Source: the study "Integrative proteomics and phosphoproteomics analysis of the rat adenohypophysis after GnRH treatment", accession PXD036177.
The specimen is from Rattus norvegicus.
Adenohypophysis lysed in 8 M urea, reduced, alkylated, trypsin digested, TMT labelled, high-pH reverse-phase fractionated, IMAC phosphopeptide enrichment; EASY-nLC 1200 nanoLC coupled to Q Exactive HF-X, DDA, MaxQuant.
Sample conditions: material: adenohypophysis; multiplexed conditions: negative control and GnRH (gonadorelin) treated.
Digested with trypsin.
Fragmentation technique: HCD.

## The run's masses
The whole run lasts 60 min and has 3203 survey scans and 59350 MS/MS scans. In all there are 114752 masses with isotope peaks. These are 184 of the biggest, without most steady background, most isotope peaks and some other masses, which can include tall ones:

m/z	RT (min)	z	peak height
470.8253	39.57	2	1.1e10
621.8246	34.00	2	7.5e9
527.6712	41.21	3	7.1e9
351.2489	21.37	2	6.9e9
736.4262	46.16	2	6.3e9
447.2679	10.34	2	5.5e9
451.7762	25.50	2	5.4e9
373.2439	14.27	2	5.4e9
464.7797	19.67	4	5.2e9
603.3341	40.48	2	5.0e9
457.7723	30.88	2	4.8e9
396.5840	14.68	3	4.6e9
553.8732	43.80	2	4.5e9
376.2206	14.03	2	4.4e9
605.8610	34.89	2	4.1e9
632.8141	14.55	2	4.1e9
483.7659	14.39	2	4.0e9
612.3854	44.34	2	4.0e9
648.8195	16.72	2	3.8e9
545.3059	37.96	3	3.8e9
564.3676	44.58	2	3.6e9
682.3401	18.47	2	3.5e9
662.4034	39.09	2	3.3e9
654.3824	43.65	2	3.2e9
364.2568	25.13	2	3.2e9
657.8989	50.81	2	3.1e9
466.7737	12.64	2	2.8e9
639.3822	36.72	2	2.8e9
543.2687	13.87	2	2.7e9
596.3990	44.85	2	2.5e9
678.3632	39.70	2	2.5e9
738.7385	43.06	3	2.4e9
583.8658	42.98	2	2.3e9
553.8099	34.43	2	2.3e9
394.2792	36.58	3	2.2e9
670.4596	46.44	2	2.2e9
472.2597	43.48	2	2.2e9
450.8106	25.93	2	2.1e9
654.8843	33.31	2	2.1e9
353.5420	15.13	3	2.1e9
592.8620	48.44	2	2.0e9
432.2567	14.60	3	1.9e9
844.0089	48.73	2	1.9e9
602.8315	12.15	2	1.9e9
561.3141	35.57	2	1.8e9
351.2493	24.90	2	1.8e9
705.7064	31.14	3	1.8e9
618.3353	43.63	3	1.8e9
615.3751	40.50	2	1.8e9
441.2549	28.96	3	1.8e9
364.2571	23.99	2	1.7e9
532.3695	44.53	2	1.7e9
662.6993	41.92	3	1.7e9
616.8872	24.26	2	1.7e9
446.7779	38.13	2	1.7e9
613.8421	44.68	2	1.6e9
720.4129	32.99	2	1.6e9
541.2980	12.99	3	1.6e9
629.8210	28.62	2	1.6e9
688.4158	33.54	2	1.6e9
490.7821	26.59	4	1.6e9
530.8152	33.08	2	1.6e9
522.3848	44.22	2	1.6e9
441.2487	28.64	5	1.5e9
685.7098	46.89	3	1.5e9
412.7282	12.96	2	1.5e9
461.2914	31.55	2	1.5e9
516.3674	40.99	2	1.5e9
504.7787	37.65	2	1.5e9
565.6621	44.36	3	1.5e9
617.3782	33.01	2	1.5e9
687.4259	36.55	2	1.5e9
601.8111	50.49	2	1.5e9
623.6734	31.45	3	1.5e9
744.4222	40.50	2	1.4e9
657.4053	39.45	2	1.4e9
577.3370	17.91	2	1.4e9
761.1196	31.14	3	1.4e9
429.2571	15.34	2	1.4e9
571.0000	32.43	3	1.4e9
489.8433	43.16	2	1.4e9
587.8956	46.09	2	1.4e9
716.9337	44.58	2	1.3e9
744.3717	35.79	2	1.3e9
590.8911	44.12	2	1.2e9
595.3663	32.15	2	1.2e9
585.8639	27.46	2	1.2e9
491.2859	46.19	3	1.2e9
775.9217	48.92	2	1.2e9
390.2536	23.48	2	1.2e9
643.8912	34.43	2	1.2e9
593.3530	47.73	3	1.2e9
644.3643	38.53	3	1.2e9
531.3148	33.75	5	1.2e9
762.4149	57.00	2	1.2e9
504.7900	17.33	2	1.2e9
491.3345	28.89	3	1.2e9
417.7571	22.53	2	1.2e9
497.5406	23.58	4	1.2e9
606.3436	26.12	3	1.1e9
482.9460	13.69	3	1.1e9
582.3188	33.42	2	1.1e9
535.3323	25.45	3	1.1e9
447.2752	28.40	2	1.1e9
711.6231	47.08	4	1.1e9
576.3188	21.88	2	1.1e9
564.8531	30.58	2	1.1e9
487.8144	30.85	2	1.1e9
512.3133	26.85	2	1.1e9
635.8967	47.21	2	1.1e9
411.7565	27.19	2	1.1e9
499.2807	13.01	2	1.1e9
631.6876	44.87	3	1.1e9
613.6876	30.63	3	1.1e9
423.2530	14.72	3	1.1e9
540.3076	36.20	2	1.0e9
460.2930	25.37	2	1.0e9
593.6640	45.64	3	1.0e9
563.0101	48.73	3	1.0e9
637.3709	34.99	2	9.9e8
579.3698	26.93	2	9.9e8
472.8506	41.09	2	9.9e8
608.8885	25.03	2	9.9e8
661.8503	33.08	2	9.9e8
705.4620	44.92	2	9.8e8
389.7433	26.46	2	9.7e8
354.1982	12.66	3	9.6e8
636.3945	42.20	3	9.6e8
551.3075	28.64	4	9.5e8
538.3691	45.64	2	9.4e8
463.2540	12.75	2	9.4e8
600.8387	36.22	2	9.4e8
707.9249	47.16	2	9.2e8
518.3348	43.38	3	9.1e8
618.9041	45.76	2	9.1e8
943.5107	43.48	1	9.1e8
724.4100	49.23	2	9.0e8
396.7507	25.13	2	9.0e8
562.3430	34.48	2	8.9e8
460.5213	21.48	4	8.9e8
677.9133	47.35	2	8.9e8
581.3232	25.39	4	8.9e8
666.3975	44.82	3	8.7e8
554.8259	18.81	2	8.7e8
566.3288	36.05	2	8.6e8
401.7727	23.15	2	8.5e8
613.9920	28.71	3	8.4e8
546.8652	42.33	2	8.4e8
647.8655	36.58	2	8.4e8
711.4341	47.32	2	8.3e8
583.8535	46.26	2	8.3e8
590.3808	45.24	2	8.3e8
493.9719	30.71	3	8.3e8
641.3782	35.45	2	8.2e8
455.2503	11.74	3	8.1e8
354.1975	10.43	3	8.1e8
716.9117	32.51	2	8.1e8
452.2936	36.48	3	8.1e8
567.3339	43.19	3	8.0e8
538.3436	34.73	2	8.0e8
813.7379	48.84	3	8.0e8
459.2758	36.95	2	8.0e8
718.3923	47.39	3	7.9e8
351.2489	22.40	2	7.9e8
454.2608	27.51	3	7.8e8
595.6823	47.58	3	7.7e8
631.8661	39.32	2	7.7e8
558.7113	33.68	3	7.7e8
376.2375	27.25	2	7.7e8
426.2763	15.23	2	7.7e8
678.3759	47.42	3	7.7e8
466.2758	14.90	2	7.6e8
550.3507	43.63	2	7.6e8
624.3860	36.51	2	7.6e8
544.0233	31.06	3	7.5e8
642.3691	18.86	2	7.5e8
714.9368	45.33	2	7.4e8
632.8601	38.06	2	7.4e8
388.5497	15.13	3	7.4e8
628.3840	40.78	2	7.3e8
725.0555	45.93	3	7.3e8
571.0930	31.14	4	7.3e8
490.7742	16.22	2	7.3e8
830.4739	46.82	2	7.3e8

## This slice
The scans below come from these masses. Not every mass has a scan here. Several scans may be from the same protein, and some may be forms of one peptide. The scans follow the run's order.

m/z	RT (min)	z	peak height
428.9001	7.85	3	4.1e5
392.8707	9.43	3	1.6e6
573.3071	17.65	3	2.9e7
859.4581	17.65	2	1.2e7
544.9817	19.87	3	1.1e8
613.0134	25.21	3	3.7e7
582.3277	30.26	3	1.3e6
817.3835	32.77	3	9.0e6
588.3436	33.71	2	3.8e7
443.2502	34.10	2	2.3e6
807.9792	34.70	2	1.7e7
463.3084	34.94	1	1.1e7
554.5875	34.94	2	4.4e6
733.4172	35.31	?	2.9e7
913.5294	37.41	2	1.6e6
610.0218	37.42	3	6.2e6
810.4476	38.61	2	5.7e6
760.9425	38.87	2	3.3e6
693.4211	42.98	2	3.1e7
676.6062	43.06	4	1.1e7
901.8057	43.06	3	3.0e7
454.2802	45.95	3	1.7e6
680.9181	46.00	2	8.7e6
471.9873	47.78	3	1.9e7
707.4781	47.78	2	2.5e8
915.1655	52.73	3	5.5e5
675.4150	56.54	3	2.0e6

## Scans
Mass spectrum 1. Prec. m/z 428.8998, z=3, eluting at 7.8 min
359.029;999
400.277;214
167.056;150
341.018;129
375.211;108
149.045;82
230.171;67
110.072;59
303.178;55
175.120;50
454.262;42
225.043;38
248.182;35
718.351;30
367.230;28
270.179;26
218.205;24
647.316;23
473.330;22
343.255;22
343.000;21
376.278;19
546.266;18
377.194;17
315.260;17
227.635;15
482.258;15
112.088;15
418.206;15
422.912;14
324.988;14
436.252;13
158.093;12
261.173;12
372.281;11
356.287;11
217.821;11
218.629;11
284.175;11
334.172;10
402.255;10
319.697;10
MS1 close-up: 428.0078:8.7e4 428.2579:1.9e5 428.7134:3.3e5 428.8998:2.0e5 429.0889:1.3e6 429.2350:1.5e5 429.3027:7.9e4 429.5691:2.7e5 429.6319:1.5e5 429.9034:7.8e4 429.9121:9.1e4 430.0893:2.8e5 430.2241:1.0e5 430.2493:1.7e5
Top hit: [+229.1629]-HSLATQN[+0.9840]QR - fairly high
Fragment assignments: imm(H) 110.072; imm(R-NH3) 112.088; y1-NH3 158.093; y1 175.120; b2-H2O++ 218.629; b2++ 227.635; tag ion 230.171; b3++ 284.175; y2 303.178; b4++ 319.697; b1 367.230; y3 418.206; b2-H2O 436.252; b2 454.262; y4 546.266; y5 647.316; y6 718.351

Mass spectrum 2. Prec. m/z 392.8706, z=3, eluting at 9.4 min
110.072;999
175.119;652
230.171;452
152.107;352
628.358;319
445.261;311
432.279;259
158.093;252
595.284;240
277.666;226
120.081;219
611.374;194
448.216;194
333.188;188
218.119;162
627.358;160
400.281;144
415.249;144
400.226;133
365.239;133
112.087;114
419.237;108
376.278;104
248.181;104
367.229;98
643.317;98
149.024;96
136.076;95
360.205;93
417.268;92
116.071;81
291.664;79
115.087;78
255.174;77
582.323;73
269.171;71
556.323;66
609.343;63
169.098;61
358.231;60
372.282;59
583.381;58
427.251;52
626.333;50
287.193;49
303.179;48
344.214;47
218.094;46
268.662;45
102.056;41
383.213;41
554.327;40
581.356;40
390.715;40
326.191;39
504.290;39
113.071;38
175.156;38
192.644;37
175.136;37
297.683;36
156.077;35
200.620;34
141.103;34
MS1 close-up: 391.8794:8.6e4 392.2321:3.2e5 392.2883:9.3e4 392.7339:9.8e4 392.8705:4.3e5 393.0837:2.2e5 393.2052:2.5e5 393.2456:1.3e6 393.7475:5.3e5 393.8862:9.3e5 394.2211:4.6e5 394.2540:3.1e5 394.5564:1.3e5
Top hit: [+229.1629]-AGSHFDSAR - high
Fragment assignments: imm(H) 110.072; imm(R-NH3) 112.087; imm(F) 120.081; y1-NH3 158.093; y1 175.119; tag ion 230.171; b4++ 291.664; y3 333.188; b2 358.231; a3 417.268; b3-H2O 427.251; b3 445.261; y4 448.216; a4 554.327; b4 582.323; y5 595.284

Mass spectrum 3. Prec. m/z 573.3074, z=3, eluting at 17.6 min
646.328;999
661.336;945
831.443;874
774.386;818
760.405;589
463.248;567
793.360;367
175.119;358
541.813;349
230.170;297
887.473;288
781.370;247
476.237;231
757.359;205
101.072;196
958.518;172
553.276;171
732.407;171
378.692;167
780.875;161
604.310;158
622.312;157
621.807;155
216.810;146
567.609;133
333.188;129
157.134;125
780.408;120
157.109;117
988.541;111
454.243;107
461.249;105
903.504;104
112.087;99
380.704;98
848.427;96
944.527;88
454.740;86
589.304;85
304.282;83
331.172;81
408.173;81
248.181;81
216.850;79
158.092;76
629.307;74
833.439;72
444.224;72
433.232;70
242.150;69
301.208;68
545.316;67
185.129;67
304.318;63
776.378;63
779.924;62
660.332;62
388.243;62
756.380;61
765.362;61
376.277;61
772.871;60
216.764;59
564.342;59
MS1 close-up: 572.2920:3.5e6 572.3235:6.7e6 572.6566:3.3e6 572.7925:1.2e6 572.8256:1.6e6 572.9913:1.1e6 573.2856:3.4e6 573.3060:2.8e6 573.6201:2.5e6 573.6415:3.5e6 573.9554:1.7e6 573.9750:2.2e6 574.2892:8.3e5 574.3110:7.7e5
Top hit: [+229.1629]-ASSEGVAIQGQQGTR - high
Fragment assignments: imm(Q) 101.072; imm(R-NH3) 112.087; y1-H2O 157.109; AI-CO internal 157.134; y1-NH3 158.092; y1 175.119; AI internal 185.129; tag ion 230.170; IQ internal 242.150; b1 301.208; y3 333.188; y7-H2O++ 378.692; b2 388.243; y4-NH3 444.224; y4 461.249; y5 589.304; b4 604.310; y6-NH3 629.307; y6 646.328; b5 661.336; a6 732.407; y7-H2O 756.380; y7-NH3 757.359; b6 760.405; y7 774.386; b7 831.443; y8 887.473; b8 944.527; y9 958.518

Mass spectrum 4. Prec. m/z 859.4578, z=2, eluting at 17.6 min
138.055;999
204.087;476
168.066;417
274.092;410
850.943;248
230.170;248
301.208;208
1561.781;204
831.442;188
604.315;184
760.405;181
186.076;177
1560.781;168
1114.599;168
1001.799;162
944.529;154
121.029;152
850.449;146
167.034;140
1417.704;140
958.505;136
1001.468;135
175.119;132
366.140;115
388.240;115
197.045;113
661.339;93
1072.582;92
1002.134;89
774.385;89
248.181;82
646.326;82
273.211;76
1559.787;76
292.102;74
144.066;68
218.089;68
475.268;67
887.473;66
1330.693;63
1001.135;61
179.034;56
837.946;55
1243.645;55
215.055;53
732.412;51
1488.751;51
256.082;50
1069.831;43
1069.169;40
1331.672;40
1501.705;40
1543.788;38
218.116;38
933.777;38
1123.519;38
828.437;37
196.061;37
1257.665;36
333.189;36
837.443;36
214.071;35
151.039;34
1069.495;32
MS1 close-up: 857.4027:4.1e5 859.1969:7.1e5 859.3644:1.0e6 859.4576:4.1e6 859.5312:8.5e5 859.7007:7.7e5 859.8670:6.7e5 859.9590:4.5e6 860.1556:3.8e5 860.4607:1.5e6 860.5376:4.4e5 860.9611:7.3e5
The same neutral mass as scan 3, in a different charge state and at about the same time. Recurring here: that scan's b7, b8, y1, y3, y6, y7, y8 and y9.
Top hit: [+229.1629]-ASSEGVAIQGQQGTR - high
Fragment assignments: y1 175.119; tag ion 230.170; a1 273.211; b1 301.208; y3 333.189; b2 388.240; b3 475.268; b4 604.315; y6 646.326; b5 661.339; a6 732.412; b6 760.405; y7 774.385; b7 831.442; precursor-H2O++ 850.449; precursor-NH3++ 850.943; y8 887.473; b8 944.529; y9 958.505; b9 1072.582; y11 1114.599; y12 1243.645; b11 1257.665; y14 1417.704; b14 1543.788

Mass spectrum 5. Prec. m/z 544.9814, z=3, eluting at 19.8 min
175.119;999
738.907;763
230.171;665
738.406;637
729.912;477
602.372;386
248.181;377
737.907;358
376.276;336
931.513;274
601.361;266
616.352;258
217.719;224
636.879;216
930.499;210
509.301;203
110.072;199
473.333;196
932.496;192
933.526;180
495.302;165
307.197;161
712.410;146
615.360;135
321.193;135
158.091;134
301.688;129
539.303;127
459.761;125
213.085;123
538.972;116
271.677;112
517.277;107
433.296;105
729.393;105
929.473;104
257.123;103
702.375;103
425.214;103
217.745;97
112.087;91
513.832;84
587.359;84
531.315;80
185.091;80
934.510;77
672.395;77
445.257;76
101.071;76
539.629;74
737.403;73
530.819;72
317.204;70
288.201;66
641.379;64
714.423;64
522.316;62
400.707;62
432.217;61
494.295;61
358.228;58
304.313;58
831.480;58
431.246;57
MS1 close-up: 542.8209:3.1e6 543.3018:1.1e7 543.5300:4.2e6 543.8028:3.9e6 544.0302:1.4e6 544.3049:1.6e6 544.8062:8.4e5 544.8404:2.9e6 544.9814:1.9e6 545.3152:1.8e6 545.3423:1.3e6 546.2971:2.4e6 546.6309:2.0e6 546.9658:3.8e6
Top hit: [+229.1629]-GK[+229.1629]NC[+57.0215]VAIAADR - low
Fragment assignments: imm(R-NH3) 112.087; y1-NH3 158.091; y1 175.119; tag ion 230.171; y4 432.217; b4++ 459.761; b5++ 509.301; precursor-H2O+++ 538.972; precursor-NH3+++ 539.303; b7++ 601.361; y6 616.352; b8++ 636.879; b9++ 672.395; b10++ 729.912

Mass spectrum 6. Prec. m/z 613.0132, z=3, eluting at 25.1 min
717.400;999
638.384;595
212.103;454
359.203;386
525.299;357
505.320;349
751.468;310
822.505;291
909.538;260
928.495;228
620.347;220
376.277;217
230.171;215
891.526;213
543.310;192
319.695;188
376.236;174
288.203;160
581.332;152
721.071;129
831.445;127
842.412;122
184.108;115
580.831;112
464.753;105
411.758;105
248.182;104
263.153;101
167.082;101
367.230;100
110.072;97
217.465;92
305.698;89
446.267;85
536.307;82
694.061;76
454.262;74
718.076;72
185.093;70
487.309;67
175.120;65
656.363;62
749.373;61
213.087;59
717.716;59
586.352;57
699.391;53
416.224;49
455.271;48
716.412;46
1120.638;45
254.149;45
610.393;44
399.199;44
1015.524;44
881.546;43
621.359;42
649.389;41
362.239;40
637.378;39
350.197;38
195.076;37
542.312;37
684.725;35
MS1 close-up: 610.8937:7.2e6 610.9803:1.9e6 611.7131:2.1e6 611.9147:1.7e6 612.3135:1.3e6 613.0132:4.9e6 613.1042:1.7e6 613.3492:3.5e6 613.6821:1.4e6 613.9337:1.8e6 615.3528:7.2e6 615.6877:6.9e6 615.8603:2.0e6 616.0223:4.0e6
Top hit: [+229.1629]-HSAILASPNPDEK[+229.1629] - high
Fragment assignments: imm(H) 110.072; SP-H2O internal 167.082; PN-CO internal 184.108; SP internal 185.093; PN internal 212.103; PD internal 213.087; tag ion 230.171; b3-H2O++ 254.149; b3++ 263.153; b4++ 319.695; y4-H2O++ 350.197; y4++ 359.203; b1 367.230; b5++ 376.236; y1 376.277; b6++ 411.758; y5++ 416.224; b7-H2O++ 446.267; b2 454.262; b7++ 455.271; y6++ 464.753; y2-H2O 487.309; y2 505.320; b3 525.299; a4 610.393; y3 620.347; b4 638.384; y4-H2O 699.391; y4 717.400; b5 751.468; b6 822.505; y5 831.445; a7 881.546; b7-H2O 891.526; b7 909.538; y6 928.495; y7 1015.524; b9 1120.638

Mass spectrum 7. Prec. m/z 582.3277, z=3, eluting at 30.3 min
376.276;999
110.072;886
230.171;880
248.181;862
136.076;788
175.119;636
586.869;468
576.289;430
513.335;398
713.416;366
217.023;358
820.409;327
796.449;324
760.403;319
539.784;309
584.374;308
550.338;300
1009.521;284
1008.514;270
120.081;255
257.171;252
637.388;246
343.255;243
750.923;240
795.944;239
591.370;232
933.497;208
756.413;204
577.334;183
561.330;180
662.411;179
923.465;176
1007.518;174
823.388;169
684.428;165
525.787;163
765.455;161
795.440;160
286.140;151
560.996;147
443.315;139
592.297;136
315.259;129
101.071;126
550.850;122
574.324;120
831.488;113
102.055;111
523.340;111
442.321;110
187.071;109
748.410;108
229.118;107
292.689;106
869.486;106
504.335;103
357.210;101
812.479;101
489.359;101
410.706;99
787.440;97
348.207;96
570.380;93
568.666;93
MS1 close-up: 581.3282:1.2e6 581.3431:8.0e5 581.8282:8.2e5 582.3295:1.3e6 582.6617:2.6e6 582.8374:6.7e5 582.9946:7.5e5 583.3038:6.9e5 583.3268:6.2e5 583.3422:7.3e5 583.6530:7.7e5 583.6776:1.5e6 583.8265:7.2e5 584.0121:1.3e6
Top hit: [+229.1629]-SM[+15.9949]QIDLVEAHK[+229.1629] - high
Fragment assignments: imm(Q) 101.071; imm(E) 102.055; imm(H) 110.072; tag ion 230.171; y2++ 257.171; y3++ 292.689; y4-H2O++ 348.207; y4++ 357.210; y1 376.276; y2 513.335; precursor-CH4SO+++ 560.996; precursor-CH4SO+++ iso1 561.330; y3 584.374; b3 592.297; y4 713.416; b5-CH4SO 756.413; y5 812.479; b5 820.409; b6 933.497

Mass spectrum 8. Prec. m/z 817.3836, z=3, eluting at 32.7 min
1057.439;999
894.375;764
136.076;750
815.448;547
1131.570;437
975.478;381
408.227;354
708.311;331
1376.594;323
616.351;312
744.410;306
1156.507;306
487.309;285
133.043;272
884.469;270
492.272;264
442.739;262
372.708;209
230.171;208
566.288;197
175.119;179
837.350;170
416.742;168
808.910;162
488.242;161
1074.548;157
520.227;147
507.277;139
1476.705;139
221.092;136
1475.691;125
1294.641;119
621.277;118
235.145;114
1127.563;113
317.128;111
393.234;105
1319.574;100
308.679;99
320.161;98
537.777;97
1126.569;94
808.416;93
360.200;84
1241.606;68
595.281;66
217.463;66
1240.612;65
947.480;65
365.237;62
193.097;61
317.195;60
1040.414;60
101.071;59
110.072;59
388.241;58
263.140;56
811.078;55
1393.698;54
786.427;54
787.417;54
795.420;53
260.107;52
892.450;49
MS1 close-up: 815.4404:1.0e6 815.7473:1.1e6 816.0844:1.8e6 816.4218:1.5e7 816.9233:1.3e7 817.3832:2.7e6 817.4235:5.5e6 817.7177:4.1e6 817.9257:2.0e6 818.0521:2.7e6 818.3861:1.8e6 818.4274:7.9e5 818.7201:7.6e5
Top hit: [+229.1629]-SAVEQAC[+57.0215]VGYVYGESTC[+57.0215]GQR - high
Fragment assignments: imm(Q) 101.071; imm(C(cam)) 133.043; imm(Y) 136.076; y1 175.119; GY-CO internal 193.097; GY internal 221.092; tag ion 230.171; YV-CO internal 235.145; C[+57.0215]V internal 260.107; YV internal 263.140; C[+57.0215]VG internal 317.128; VGY internal 320.161; y3 360.200; b2 388.241; b3 487.309; y4 520.227; b4 616.351; y5 621.277; y6 708.311; b5 744.410; b6 815.448; y7 837.350; y8 894.375; a7 947.480; b7 975.478; y9-NH3 1040.414; y9 1057.439; b8 1074.548; b9 1131.570; y10 1156.507; b10 1294.641; y11 1319.574; y12 1376.594; b11 1393.698

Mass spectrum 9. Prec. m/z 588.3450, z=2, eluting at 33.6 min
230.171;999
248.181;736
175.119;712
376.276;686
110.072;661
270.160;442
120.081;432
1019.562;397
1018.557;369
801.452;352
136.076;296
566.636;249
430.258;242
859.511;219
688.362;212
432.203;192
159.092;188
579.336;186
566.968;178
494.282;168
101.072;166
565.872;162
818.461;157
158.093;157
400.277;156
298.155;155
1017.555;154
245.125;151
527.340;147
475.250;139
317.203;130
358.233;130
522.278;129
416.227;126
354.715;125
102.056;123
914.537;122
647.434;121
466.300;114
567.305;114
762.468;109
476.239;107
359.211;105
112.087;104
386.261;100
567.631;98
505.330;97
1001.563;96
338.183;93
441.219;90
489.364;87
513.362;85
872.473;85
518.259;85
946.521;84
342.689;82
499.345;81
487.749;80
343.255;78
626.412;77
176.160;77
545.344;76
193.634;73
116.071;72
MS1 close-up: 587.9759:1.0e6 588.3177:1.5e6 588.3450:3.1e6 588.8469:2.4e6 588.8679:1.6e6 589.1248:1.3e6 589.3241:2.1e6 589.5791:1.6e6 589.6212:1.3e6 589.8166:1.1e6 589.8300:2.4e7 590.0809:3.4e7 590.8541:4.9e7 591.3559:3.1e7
Top hit: [+229.1629]-QC[+57.0215]LGLLSR - high
Fragment assignments: imm(Q) 101.072; imm(R-NH3) 112.087; y1-NH3 158.093; y1 175.119; tag ion 230.171; y2-NH3 245.125; b1 358.233; b2 518.259; y5-H2O 527.340; y5 545.344; precursor-H2O++ 579.336; b4 688.362; b5 801.452; y7 818.461; b6 914.537; b7 1001.563

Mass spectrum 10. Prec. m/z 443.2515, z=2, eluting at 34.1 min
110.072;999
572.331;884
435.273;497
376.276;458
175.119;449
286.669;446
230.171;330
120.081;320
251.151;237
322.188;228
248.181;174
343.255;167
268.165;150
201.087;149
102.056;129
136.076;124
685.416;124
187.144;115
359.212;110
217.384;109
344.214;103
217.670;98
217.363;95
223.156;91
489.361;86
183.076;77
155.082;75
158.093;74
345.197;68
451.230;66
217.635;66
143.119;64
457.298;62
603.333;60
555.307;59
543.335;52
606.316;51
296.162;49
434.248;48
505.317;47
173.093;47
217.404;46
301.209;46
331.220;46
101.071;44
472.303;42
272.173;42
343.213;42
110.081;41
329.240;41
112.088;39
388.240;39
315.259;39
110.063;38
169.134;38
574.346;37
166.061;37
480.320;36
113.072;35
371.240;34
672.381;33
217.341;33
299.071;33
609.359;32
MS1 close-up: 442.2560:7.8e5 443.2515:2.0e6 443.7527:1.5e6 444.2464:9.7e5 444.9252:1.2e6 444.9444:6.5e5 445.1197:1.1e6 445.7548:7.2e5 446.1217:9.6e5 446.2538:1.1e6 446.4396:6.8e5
Top hit: [+42.0106]-GTIHLFR - fairly high
Fragment assignments: imm(H) 110.072; imm(R-NH3) 112.088; imm(F) 120.081; y1-NH3 158.093; a2 173.093; y1 175.119; b2-H2O 183.076; b2 201.087; IH-CO internal 223.156; IH internal 251.151; y4++ 286.669; b3-H2O 296.162; y2 322.188; y5++ 343.213; precursor-H2O++ 434.248; y3 435.273; b4 451.230; y4-NH3 555.307; y4 572.331; y5 685.416

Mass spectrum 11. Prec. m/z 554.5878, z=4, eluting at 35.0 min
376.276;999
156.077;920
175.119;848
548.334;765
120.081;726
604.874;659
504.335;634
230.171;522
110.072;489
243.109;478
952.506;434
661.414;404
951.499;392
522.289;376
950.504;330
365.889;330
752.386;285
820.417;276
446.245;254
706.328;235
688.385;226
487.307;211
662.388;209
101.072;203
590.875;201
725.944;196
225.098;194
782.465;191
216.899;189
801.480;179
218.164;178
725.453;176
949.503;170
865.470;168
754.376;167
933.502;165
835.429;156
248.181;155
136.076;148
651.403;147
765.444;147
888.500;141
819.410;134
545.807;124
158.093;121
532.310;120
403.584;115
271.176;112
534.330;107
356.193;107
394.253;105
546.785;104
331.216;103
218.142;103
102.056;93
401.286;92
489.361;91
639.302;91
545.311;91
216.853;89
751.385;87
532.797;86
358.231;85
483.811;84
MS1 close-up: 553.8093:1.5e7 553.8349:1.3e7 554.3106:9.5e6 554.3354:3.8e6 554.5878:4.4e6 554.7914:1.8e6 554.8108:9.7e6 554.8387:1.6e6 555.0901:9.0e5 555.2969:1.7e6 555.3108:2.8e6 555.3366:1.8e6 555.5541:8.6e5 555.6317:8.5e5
Top hit: [+229.1629]-IK[+229.1629]HEEILQNFQK[+229.1629] at M+1 - high
Fragment assignments: imm(Q) 101.072; imm(E) 102.056; imm(H) 110.072; imm(F) 120.081; tag ion 230.171; LQN internal 356.193; b5+++ 365.889; y1 376.276; b6+++ 403.584; b4++ 483.811; y2-NH3 487.307; y2 504.335; b5++ 548.334; b6++ 604.874; y3 651.403; b7++ 661.414; b8++ 725.453; y4 765.444; b9++ 782.465

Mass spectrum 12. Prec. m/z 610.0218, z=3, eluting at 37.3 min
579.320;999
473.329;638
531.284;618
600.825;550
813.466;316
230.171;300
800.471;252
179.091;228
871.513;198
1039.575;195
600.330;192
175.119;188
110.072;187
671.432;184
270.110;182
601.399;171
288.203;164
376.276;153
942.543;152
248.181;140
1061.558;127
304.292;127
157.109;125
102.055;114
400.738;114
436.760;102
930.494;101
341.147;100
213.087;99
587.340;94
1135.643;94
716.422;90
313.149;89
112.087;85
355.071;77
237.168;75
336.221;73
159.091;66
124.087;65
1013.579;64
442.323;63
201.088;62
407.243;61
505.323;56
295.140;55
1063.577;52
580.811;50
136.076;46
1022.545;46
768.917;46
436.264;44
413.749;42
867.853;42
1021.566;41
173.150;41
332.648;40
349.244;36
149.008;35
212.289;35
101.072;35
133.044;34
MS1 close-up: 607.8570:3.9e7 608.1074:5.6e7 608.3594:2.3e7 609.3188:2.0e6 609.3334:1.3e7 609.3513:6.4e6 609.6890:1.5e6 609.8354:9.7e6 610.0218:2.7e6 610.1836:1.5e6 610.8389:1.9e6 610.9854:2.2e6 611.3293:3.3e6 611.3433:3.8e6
Top hit: [+229.1629]-VLSAAEAAAPDGAPK[+229.1629] at M+2 - high
Fragment assignments: imm(E) 102.055; tag ion 230.171; y2++ 237.168; PDG internal 270.110; APDG internal 341.147; y1 376.276; y6++ 407.243; b2 442.323; y2 473.329; y4 601.399; b5 671.432; y5 716.422; b6 800.471; y6 813.466; b7 871.513; b8 942.543; b9 1013.579

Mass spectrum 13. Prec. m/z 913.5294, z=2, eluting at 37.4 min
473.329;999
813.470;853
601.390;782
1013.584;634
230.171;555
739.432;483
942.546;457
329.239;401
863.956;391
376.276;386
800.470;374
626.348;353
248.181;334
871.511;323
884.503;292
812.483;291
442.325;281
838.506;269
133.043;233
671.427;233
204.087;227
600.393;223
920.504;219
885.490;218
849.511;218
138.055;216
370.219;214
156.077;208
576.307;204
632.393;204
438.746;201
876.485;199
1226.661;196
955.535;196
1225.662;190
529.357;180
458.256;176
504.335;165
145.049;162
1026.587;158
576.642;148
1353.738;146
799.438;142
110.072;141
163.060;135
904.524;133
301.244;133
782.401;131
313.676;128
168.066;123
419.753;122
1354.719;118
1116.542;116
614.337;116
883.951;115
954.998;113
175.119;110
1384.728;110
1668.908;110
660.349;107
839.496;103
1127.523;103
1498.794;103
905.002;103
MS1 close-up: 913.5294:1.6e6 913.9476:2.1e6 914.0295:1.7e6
Top hit: [+229.1629]-VLSAAEAAAPDGAPK[+229.1629] - high
Fragment assignments: tag ion 230.171; a1 301.244; b1 329.239; y1 376.276; b2 442.325; y2 473.329; b3 529.357; b4 600.393; y4 601.390; b5 671.427; b6 800.470; y6 813.470; b7 871.511; y7 884.503; precursor-H2O++ 904.524; b8 942.546; y8 955.535; b9 1013.584; y9 1026.587; b11 1225.662; y11 1226.661; b13 1353.738; y13 1384.728

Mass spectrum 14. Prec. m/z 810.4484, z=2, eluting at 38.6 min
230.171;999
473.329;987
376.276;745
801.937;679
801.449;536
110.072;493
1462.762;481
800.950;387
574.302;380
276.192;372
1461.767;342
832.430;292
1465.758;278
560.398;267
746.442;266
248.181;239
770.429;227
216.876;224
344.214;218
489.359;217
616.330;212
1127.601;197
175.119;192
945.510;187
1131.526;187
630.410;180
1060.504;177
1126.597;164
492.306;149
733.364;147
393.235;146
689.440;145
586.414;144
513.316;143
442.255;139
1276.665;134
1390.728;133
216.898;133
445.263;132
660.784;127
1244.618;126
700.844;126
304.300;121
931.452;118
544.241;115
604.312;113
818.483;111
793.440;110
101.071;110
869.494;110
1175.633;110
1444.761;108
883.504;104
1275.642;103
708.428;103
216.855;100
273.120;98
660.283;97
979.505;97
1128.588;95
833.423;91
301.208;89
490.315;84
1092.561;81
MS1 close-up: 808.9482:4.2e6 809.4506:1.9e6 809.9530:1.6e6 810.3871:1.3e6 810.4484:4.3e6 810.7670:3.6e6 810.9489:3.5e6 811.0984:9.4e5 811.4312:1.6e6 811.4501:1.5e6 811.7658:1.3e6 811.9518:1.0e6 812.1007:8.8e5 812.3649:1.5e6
Top hit: [+229.1629]-NTGNWEEALK[+229.1629] - high
Fragment assignments: tag ion 230.171; TGN internal 273.120; b1 344.214; y1 376.276; b2 445.263; y2 489.359; y3 560.398; b4 616.330; y4 689.440; precursor-H2O++ 801.449; precursor-NH3++ 801.937; y5 818.483; b6 931.452; b7 1060.504; b8 1131.526; y8 1175.633; b9 1244.618; y9 1276.665

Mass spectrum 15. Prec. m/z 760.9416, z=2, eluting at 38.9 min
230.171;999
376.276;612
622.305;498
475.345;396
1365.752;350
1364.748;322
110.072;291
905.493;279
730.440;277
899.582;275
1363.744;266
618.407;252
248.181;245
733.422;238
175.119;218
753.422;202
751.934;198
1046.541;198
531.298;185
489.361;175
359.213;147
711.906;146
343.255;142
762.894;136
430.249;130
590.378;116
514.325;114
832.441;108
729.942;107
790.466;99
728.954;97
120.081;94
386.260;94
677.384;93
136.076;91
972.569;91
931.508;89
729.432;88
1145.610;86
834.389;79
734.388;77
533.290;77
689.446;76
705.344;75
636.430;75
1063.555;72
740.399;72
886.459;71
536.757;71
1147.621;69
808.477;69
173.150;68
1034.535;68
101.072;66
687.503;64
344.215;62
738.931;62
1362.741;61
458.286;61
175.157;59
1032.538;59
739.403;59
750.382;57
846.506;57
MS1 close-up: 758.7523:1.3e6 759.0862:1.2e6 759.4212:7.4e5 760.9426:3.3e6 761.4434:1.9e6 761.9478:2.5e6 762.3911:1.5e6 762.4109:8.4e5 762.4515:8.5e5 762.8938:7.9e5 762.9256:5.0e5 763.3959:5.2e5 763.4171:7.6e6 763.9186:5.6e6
Top hit: [+229.1629]-EATW[+15.9949]VVDVK[+229.1629] - medium
Fragment assignments: tag ion 230.171; b1 359.213; y1 376.276; b2 430.249; y2 475.345; b3 531.298; y3 590.378; y4 689.446; precursor-H2O++ 751.934; b5 832.441; b6 931.508; y6-H2O 972.569; b7 1046.541; b8 1145.610

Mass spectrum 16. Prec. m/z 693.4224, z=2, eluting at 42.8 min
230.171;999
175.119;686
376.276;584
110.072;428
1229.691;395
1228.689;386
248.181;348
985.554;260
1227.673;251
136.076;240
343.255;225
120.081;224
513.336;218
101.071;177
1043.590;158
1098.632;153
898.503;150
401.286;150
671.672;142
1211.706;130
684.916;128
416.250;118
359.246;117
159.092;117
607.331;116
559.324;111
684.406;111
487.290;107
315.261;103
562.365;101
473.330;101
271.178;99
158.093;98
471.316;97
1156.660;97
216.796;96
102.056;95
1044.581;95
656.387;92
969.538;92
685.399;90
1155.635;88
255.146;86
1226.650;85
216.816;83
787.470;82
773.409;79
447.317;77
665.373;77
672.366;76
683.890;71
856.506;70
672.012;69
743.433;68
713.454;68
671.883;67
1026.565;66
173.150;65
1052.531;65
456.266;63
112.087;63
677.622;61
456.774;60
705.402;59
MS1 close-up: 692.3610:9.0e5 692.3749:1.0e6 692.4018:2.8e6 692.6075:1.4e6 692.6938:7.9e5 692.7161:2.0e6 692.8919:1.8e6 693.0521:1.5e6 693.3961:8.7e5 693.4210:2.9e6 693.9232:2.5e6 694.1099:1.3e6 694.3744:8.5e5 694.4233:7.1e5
Top hit: [+229.1629]-LQQGSLELLR - high
Fragment assignments: imm(Q) 101.071; imm(E) 102.056; imm(R-NH3) 112.087; y1-NH3 158.093; y1 175.119; tag ion 230.171; y2-NH3 271.178; a1 315.261; b1 343.255; y3 401.286; b2 471.316; b4 656.387; precursor-H2O++ 684.406; precursor-NH3++ 684.916; b5 743.433; y7 787.470; b6 856.506; y8-NH3 898.503; b7 985.554; y9-NH3 1026.565; y9 1043.590; b8 1098.632; b9 1211.706

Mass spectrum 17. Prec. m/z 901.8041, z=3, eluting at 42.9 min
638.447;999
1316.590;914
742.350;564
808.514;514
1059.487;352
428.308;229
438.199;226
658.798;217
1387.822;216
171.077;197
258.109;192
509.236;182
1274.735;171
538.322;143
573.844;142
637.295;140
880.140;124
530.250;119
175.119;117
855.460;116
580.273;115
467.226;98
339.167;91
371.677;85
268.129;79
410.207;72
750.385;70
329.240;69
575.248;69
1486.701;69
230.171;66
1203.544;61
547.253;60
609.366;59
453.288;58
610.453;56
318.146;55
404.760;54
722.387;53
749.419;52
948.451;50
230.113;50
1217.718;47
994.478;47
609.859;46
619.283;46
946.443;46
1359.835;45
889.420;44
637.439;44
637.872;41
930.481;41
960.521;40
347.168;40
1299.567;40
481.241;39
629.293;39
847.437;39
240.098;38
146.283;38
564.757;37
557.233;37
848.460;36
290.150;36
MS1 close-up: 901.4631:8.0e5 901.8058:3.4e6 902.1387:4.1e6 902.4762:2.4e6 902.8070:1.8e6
Top hit: [+229.1629]-VVPLP[+15.9949]GPP[+15.9949]GAAGLP[+15.9949]GSP[+15.9949]GFP[+15.9949]GPQGDR - medium
Fragment assignments: P[+15.9949]G internal 171.077; y1 175.119; tag ion 230.171; P[+15.9949]GS-H2O internal 240.098; P[+15.9949]GS internal 258.109; P[+15.9949]GP internal 268.129; y2 290.150; P[+15.9949]GF internal 318.146; b1 329.240; PP[+15.9949]GA internal 339.167; y3 347.168; y7++ 371.677; PP[+15.9949]GAA internal 410.207; b2 428.308; P[+15.9949]GPP[+15.9949]G internal 438.199; PP[+15.9949]GAAG internal 467.226; P[+15.9949]GPP[+15.9949]GA internal 509.236; y10++ 530.250; y11-H2O++ 564.757; P[+15.9949]GSP[+15.9949]GF internal 575.248; a4 610.453; b4 638.447; y13++ 658.798; y7 742.350; b6 808.514; y8 889.420; y9 946.443; y20++ 948.451; y10 1059.487; y12 1203.544; b11 1217.718; b12 1274.735; y13-NH3 1299.567; y13 1316.590; b13 1387.822; y15 1486.701

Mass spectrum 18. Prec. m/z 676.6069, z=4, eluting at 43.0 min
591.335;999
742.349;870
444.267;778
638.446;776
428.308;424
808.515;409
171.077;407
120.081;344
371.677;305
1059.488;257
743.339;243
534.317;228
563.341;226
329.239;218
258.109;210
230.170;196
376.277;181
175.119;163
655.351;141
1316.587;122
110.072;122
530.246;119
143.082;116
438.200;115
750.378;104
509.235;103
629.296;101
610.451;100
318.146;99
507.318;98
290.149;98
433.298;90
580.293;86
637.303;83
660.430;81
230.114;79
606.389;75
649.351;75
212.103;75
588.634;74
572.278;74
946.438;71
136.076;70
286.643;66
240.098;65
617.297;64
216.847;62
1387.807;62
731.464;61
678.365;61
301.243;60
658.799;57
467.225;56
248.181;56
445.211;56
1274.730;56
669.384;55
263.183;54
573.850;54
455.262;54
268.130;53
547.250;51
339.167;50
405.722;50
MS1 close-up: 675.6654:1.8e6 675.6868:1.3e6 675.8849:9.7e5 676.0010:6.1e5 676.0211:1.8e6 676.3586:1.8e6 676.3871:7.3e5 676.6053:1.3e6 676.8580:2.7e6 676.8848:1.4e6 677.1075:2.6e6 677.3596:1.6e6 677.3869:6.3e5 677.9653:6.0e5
Top hit: [+229.1629]-VVPLP[+15.9949]GPP[+15.9949]GAAGLP[+15.9949]GSP[+15.9949]GFP[+15.9949]GPQGDR - medium
Fragment assignments: imm(F) 120.081; AA internal 143.082; P[+15.9949]G internal 171.077; y1 175.119; tag ion 230.170; P[+15.9949]GS-H2O internal 240.098; P[+15.9949]GS internal 258.109; P[+15.9949]GP internal 268.130; y5++ 286.643; y2 290.149; a1 301.243; P[+15.9949]GF internal 318.146; b1 329.239; PP[+15.9949]GA internal 339.167; y7++ 371.677; b2 428.308; P[+15.9949]GPP[+15.9949]G internal 438.200; y8++ 445.211; PP[+15.9949]GAAG internal 467.225; P[+15.9949]GPP[+15.9949]GA internal 509.235; y10++ 530.246; y5 572.278; a4 610.451; y6 629.296; b4 638.446; y13++ 658.799; y7 742.349; b6 808.515; y9 946.438; y10 1059.488; b12 1274.730; y13 1316.587; b13 1387.807

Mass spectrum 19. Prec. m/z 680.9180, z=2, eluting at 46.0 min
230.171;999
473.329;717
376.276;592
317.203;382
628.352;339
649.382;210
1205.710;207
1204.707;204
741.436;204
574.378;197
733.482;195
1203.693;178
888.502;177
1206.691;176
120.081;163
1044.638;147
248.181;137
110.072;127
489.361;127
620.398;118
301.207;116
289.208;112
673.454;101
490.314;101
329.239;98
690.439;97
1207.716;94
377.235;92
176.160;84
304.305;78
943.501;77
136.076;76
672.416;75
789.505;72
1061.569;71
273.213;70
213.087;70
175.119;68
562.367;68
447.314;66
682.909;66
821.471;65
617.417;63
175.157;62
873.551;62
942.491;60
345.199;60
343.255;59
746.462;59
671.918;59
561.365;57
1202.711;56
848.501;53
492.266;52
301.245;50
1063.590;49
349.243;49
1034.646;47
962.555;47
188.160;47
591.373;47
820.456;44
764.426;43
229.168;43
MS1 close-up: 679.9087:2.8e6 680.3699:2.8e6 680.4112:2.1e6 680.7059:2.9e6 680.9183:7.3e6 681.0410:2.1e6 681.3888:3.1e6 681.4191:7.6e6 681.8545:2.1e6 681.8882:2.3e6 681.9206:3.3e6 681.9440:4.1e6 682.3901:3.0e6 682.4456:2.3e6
Top hit: [+229.1629]-SPVDLFPK[+229.1629] - high
Fragment assignments: imm(F) 120.081; tag ion 230.171; a1 289.208; b1 317.203; y1 376.276; y2 473.329; y3 620.398; b4 628.352; precursor-H2O++ 671.918; precursor-H2O++ iso1 672.416; y4 733.482; b5 741.436; y5 848.501; b6 888.502; y7 1044.638

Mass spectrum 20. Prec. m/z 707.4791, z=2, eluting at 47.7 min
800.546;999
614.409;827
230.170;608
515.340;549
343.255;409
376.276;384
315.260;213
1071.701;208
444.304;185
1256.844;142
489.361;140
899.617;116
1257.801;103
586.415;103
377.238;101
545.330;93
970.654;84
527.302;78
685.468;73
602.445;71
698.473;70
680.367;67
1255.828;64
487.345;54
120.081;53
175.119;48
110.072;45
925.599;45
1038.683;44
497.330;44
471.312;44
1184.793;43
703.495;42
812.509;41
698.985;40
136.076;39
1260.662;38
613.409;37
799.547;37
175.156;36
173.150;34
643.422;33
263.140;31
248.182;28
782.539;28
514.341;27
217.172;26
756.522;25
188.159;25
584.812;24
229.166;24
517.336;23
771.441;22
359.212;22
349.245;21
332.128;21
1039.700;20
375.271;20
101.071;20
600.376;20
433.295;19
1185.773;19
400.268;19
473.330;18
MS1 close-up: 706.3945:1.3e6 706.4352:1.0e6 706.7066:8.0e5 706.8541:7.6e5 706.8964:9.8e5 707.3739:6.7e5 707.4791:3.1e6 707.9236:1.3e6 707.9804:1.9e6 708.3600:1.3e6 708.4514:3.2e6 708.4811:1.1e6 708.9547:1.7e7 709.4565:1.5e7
Top hit: [+229.1629]-ITAVPTLLK[+229.1629] - high
Fragment assignments: tag ion 230.170; a1 315.260; b1 343.255; y1 376.276; b2 444.304; a3 487.345; y2 489.361; b3-H2O 497.330; b3 515.340; a4 586.415; y3 602.445; b4 614.409; precursor-H2O++ 698.473; y4 703.495; y5-H2O 782.539; y5 800.546; b6 812.509; y6 899.617; b7 925.599; y7 970.654; b8 1038.683; y8 1071.701

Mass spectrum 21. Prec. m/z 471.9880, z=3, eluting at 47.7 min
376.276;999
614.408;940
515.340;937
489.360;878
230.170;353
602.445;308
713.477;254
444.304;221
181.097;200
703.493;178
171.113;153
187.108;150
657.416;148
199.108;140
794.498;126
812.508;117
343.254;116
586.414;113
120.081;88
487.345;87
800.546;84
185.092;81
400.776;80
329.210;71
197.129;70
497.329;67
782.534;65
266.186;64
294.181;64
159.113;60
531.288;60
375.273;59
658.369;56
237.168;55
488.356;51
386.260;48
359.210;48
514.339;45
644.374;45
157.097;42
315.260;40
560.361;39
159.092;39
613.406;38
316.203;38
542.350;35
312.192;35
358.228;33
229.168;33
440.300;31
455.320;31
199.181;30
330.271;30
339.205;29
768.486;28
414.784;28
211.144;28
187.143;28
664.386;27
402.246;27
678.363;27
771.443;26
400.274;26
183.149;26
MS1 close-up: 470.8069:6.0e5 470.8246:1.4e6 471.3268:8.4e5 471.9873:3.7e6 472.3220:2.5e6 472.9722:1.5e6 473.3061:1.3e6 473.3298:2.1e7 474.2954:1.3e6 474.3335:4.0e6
Same neutral mass as scan 20, at another charge and at about the same time. The peaks in common include scan 20's b3, b4, b6, y1, y2, y3, y4 and y5.
Top hit: [+229.1629]-ITAVPTLLK[+229.1629] - high
Fragment assignments: AV internal 171.113; PT-H2O internal 181.097; VP internal 197.129; PT internal 199.108; tag ion 230.170; PTL-H2O internal 294.181; PTL internal 312.192; a1 315.260; b1 343.254; y1 376.276; y5++ 400.776; b2 444.304; a3 487.345; y2 489.360; b3-H2O 497.329; b3 515.340; a4 586.414; y3 602.445; b4 614.408; y4 703.493; y5-H2O 782.534; b6-H2O 794.498; y5 800.546; b6 812.508

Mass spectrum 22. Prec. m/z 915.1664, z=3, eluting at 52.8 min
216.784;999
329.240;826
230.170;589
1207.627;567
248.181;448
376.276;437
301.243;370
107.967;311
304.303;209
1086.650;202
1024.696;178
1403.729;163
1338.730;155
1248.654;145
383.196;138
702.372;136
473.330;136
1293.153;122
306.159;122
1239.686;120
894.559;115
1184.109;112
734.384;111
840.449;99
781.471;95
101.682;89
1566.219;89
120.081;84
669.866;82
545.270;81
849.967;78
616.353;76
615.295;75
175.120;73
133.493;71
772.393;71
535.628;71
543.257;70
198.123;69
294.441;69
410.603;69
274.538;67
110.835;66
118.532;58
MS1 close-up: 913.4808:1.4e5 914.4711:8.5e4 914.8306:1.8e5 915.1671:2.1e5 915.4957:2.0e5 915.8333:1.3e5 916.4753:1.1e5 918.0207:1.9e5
Top hit: [+229.1629]-GPGLINLC[+57.0215]ANVPPVPGDILPPDMR at M+2 - medium
Fragment assignments: y1 175.120; tag ion 230.170; y2 306.159; y5 615.295; y13++ 702.372; b6 781.471; b7 894.559; b10 1239.686; b11 1338.730; y13 1403.729

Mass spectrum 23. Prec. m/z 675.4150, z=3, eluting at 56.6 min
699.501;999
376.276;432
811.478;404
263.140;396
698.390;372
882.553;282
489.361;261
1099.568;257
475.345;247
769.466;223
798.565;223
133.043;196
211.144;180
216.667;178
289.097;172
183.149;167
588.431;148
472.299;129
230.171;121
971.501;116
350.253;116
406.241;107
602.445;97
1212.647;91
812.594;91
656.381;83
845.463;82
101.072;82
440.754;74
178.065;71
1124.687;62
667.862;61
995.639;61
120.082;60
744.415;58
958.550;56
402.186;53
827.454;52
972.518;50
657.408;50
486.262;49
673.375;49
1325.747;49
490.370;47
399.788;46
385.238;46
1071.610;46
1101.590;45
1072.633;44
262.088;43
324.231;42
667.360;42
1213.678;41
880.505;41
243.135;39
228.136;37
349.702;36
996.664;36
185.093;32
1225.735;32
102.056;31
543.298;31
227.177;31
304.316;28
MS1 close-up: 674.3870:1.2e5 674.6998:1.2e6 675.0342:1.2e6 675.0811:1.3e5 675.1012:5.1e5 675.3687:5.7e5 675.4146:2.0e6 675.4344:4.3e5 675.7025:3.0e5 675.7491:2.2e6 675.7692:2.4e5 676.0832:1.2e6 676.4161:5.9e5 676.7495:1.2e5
Top hit: [+229.1629]-LEPELC[+57.0215]QILPLLK[+229.1629] - high
Fragment assignments: imm(Q) 101.072; imm(E) 102.056; imm(C(cam)) 133.043; LP-CO internal 183.149; LP internal 211.144; IL internal 227.177; tag ion 230.171; EL internal 243.135; C[+57.0215]Q internal 289.097; ILP internal 324.231; y4++ 350.253; y1 376.276; b2 472.299; y2 489.361; y3 602.445; b4 698.390; y4 699.501; b5 811.478; y5 812.594; b6 971.501; b7 1099.568; b8 1212.647; b9 1325.747

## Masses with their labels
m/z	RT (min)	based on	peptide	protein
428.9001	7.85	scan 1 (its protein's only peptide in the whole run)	[+229.1629]-HSLATQN[+0.9840]QR	Ints14 (rests on one peptide)
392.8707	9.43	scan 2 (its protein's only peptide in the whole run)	[+229.1629]-AGSHFDSAR	Kcnh8 (rests on one peptide)
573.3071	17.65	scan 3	[+229.1629]-ASSEGVAIQGQQGTR	Nup205
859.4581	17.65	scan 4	[+229.1629]-ASSEGVAIQGQQGTR	Nup205
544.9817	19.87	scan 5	[+229.1629]-GK[+229.1629]NC[+57.0215]VAIAADR (uncertain)	Psmb3, if the peptide is right
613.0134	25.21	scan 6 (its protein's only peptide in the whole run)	[+229.1629]-HSAILASPNPDEK[+229.1629]	Stx1a (rests on one peptide)
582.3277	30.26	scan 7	[+229.1629]-SM[+15.9949]QIDLVEAHK[+229.1629]	Arhgap35
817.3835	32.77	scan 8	[+229.1629]-SAVEQAC[+57.0215]VGYVYGESTC[+57.0215]GQR	Scp2
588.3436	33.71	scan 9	[+229.1629]-QC[+57.0215]LGLLSR	Nup205
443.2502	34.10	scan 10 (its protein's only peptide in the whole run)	[+42.0106]-GTIHLFR	Slc30a6 (rests on one peptide)
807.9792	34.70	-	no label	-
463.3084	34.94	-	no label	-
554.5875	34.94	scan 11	[+229.1629]-IK[+229.1629]HEEILQNFQK[+229.1629] at M+1	Clip1
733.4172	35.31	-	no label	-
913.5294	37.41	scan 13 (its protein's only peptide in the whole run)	[+229.1629]-VLSAAEAAAPDGAPK[+229.1629]	Naa30 (rests on one peptide)
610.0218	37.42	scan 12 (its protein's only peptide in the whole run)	[+229.1629]-VLSAAEAAAPDGAPK[+229.1629] at M+2	Naa30 (rests on one peptide)
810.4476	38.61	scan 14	[+229.1629]-NTGNWEEALK[+229.1629]	Trmt10c
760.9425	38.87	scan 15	[+229.1629]-EATW[+15.9949]VVDVK[+229.1629] (uncertain)	Scp2, if the peptide is right
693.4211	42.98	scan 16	[+229.1629]-LQQGSLELLR	Nup205
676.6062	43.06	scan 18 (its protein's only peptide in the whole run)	[+229.1629]-VVPLP[+15.9949]GPP[+15.9949]GAAGLP[+15.9949]GSP[+15.9949]GFP[+15.9949]GPQGDR (uncertain)	Col4a1, if the peptide is right (rests on one peptide)
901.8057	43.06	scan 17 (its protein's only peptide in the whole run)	[+229.1629]-VVPLP[+15.9949]GPP[+15.9949]GAAGLP[+15.9949]GSP[+15.9949]GFP[+15.9949]GPQGDR (uncertain)	Col4a1, if the peptide is right (rests on one peptide)
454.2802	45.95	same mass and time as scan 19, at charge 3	[+229.1629]-SPVDLFPK[+229.1629]	Trmt10c
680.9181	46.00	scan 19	[+229.1629]-SPVDLFPK[+229.1629]	Trmt10c
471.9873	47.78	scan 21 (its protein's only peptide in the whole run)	[+229.1629]-ITAVPTLLK[+229.1629]	Txndc17 (rests on one peptide)
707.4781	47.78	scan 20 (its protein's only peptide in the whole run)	[+229.1629]-ITAVPTLLK[+229.1629]	Txndc17 (rests on one peptide)
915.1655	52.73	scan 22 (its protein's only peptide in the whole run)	[+229.1629]-GPGLINLC[+57.0215]ANVPPVPGDILPPDMR at M+2 (uncertain)	Paxip1, if the peptide is right (rests on one peptide)
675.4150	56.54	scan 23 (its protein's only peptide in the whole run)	[+229.1629]-LEPELC[+57.0215]QILPLLK[+229.1629]	Tlr3 (rests on one peptide)

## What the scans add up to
- Scans 3, 4, 9 and 16: 3 peptides of Nucleoporin 205 (Nup205, A0A8I5ZJ67). These scans cover residues 111-125, 1607-1616 and 1755-1762 of its 2049 residues.
- Scans 14 and 19: 2 peptides of tRNA methyltransferase 10 homolog C (Trmt10c, Q5U2R4). These scans cover residues 272-279 and 360-369 of its 414 residues.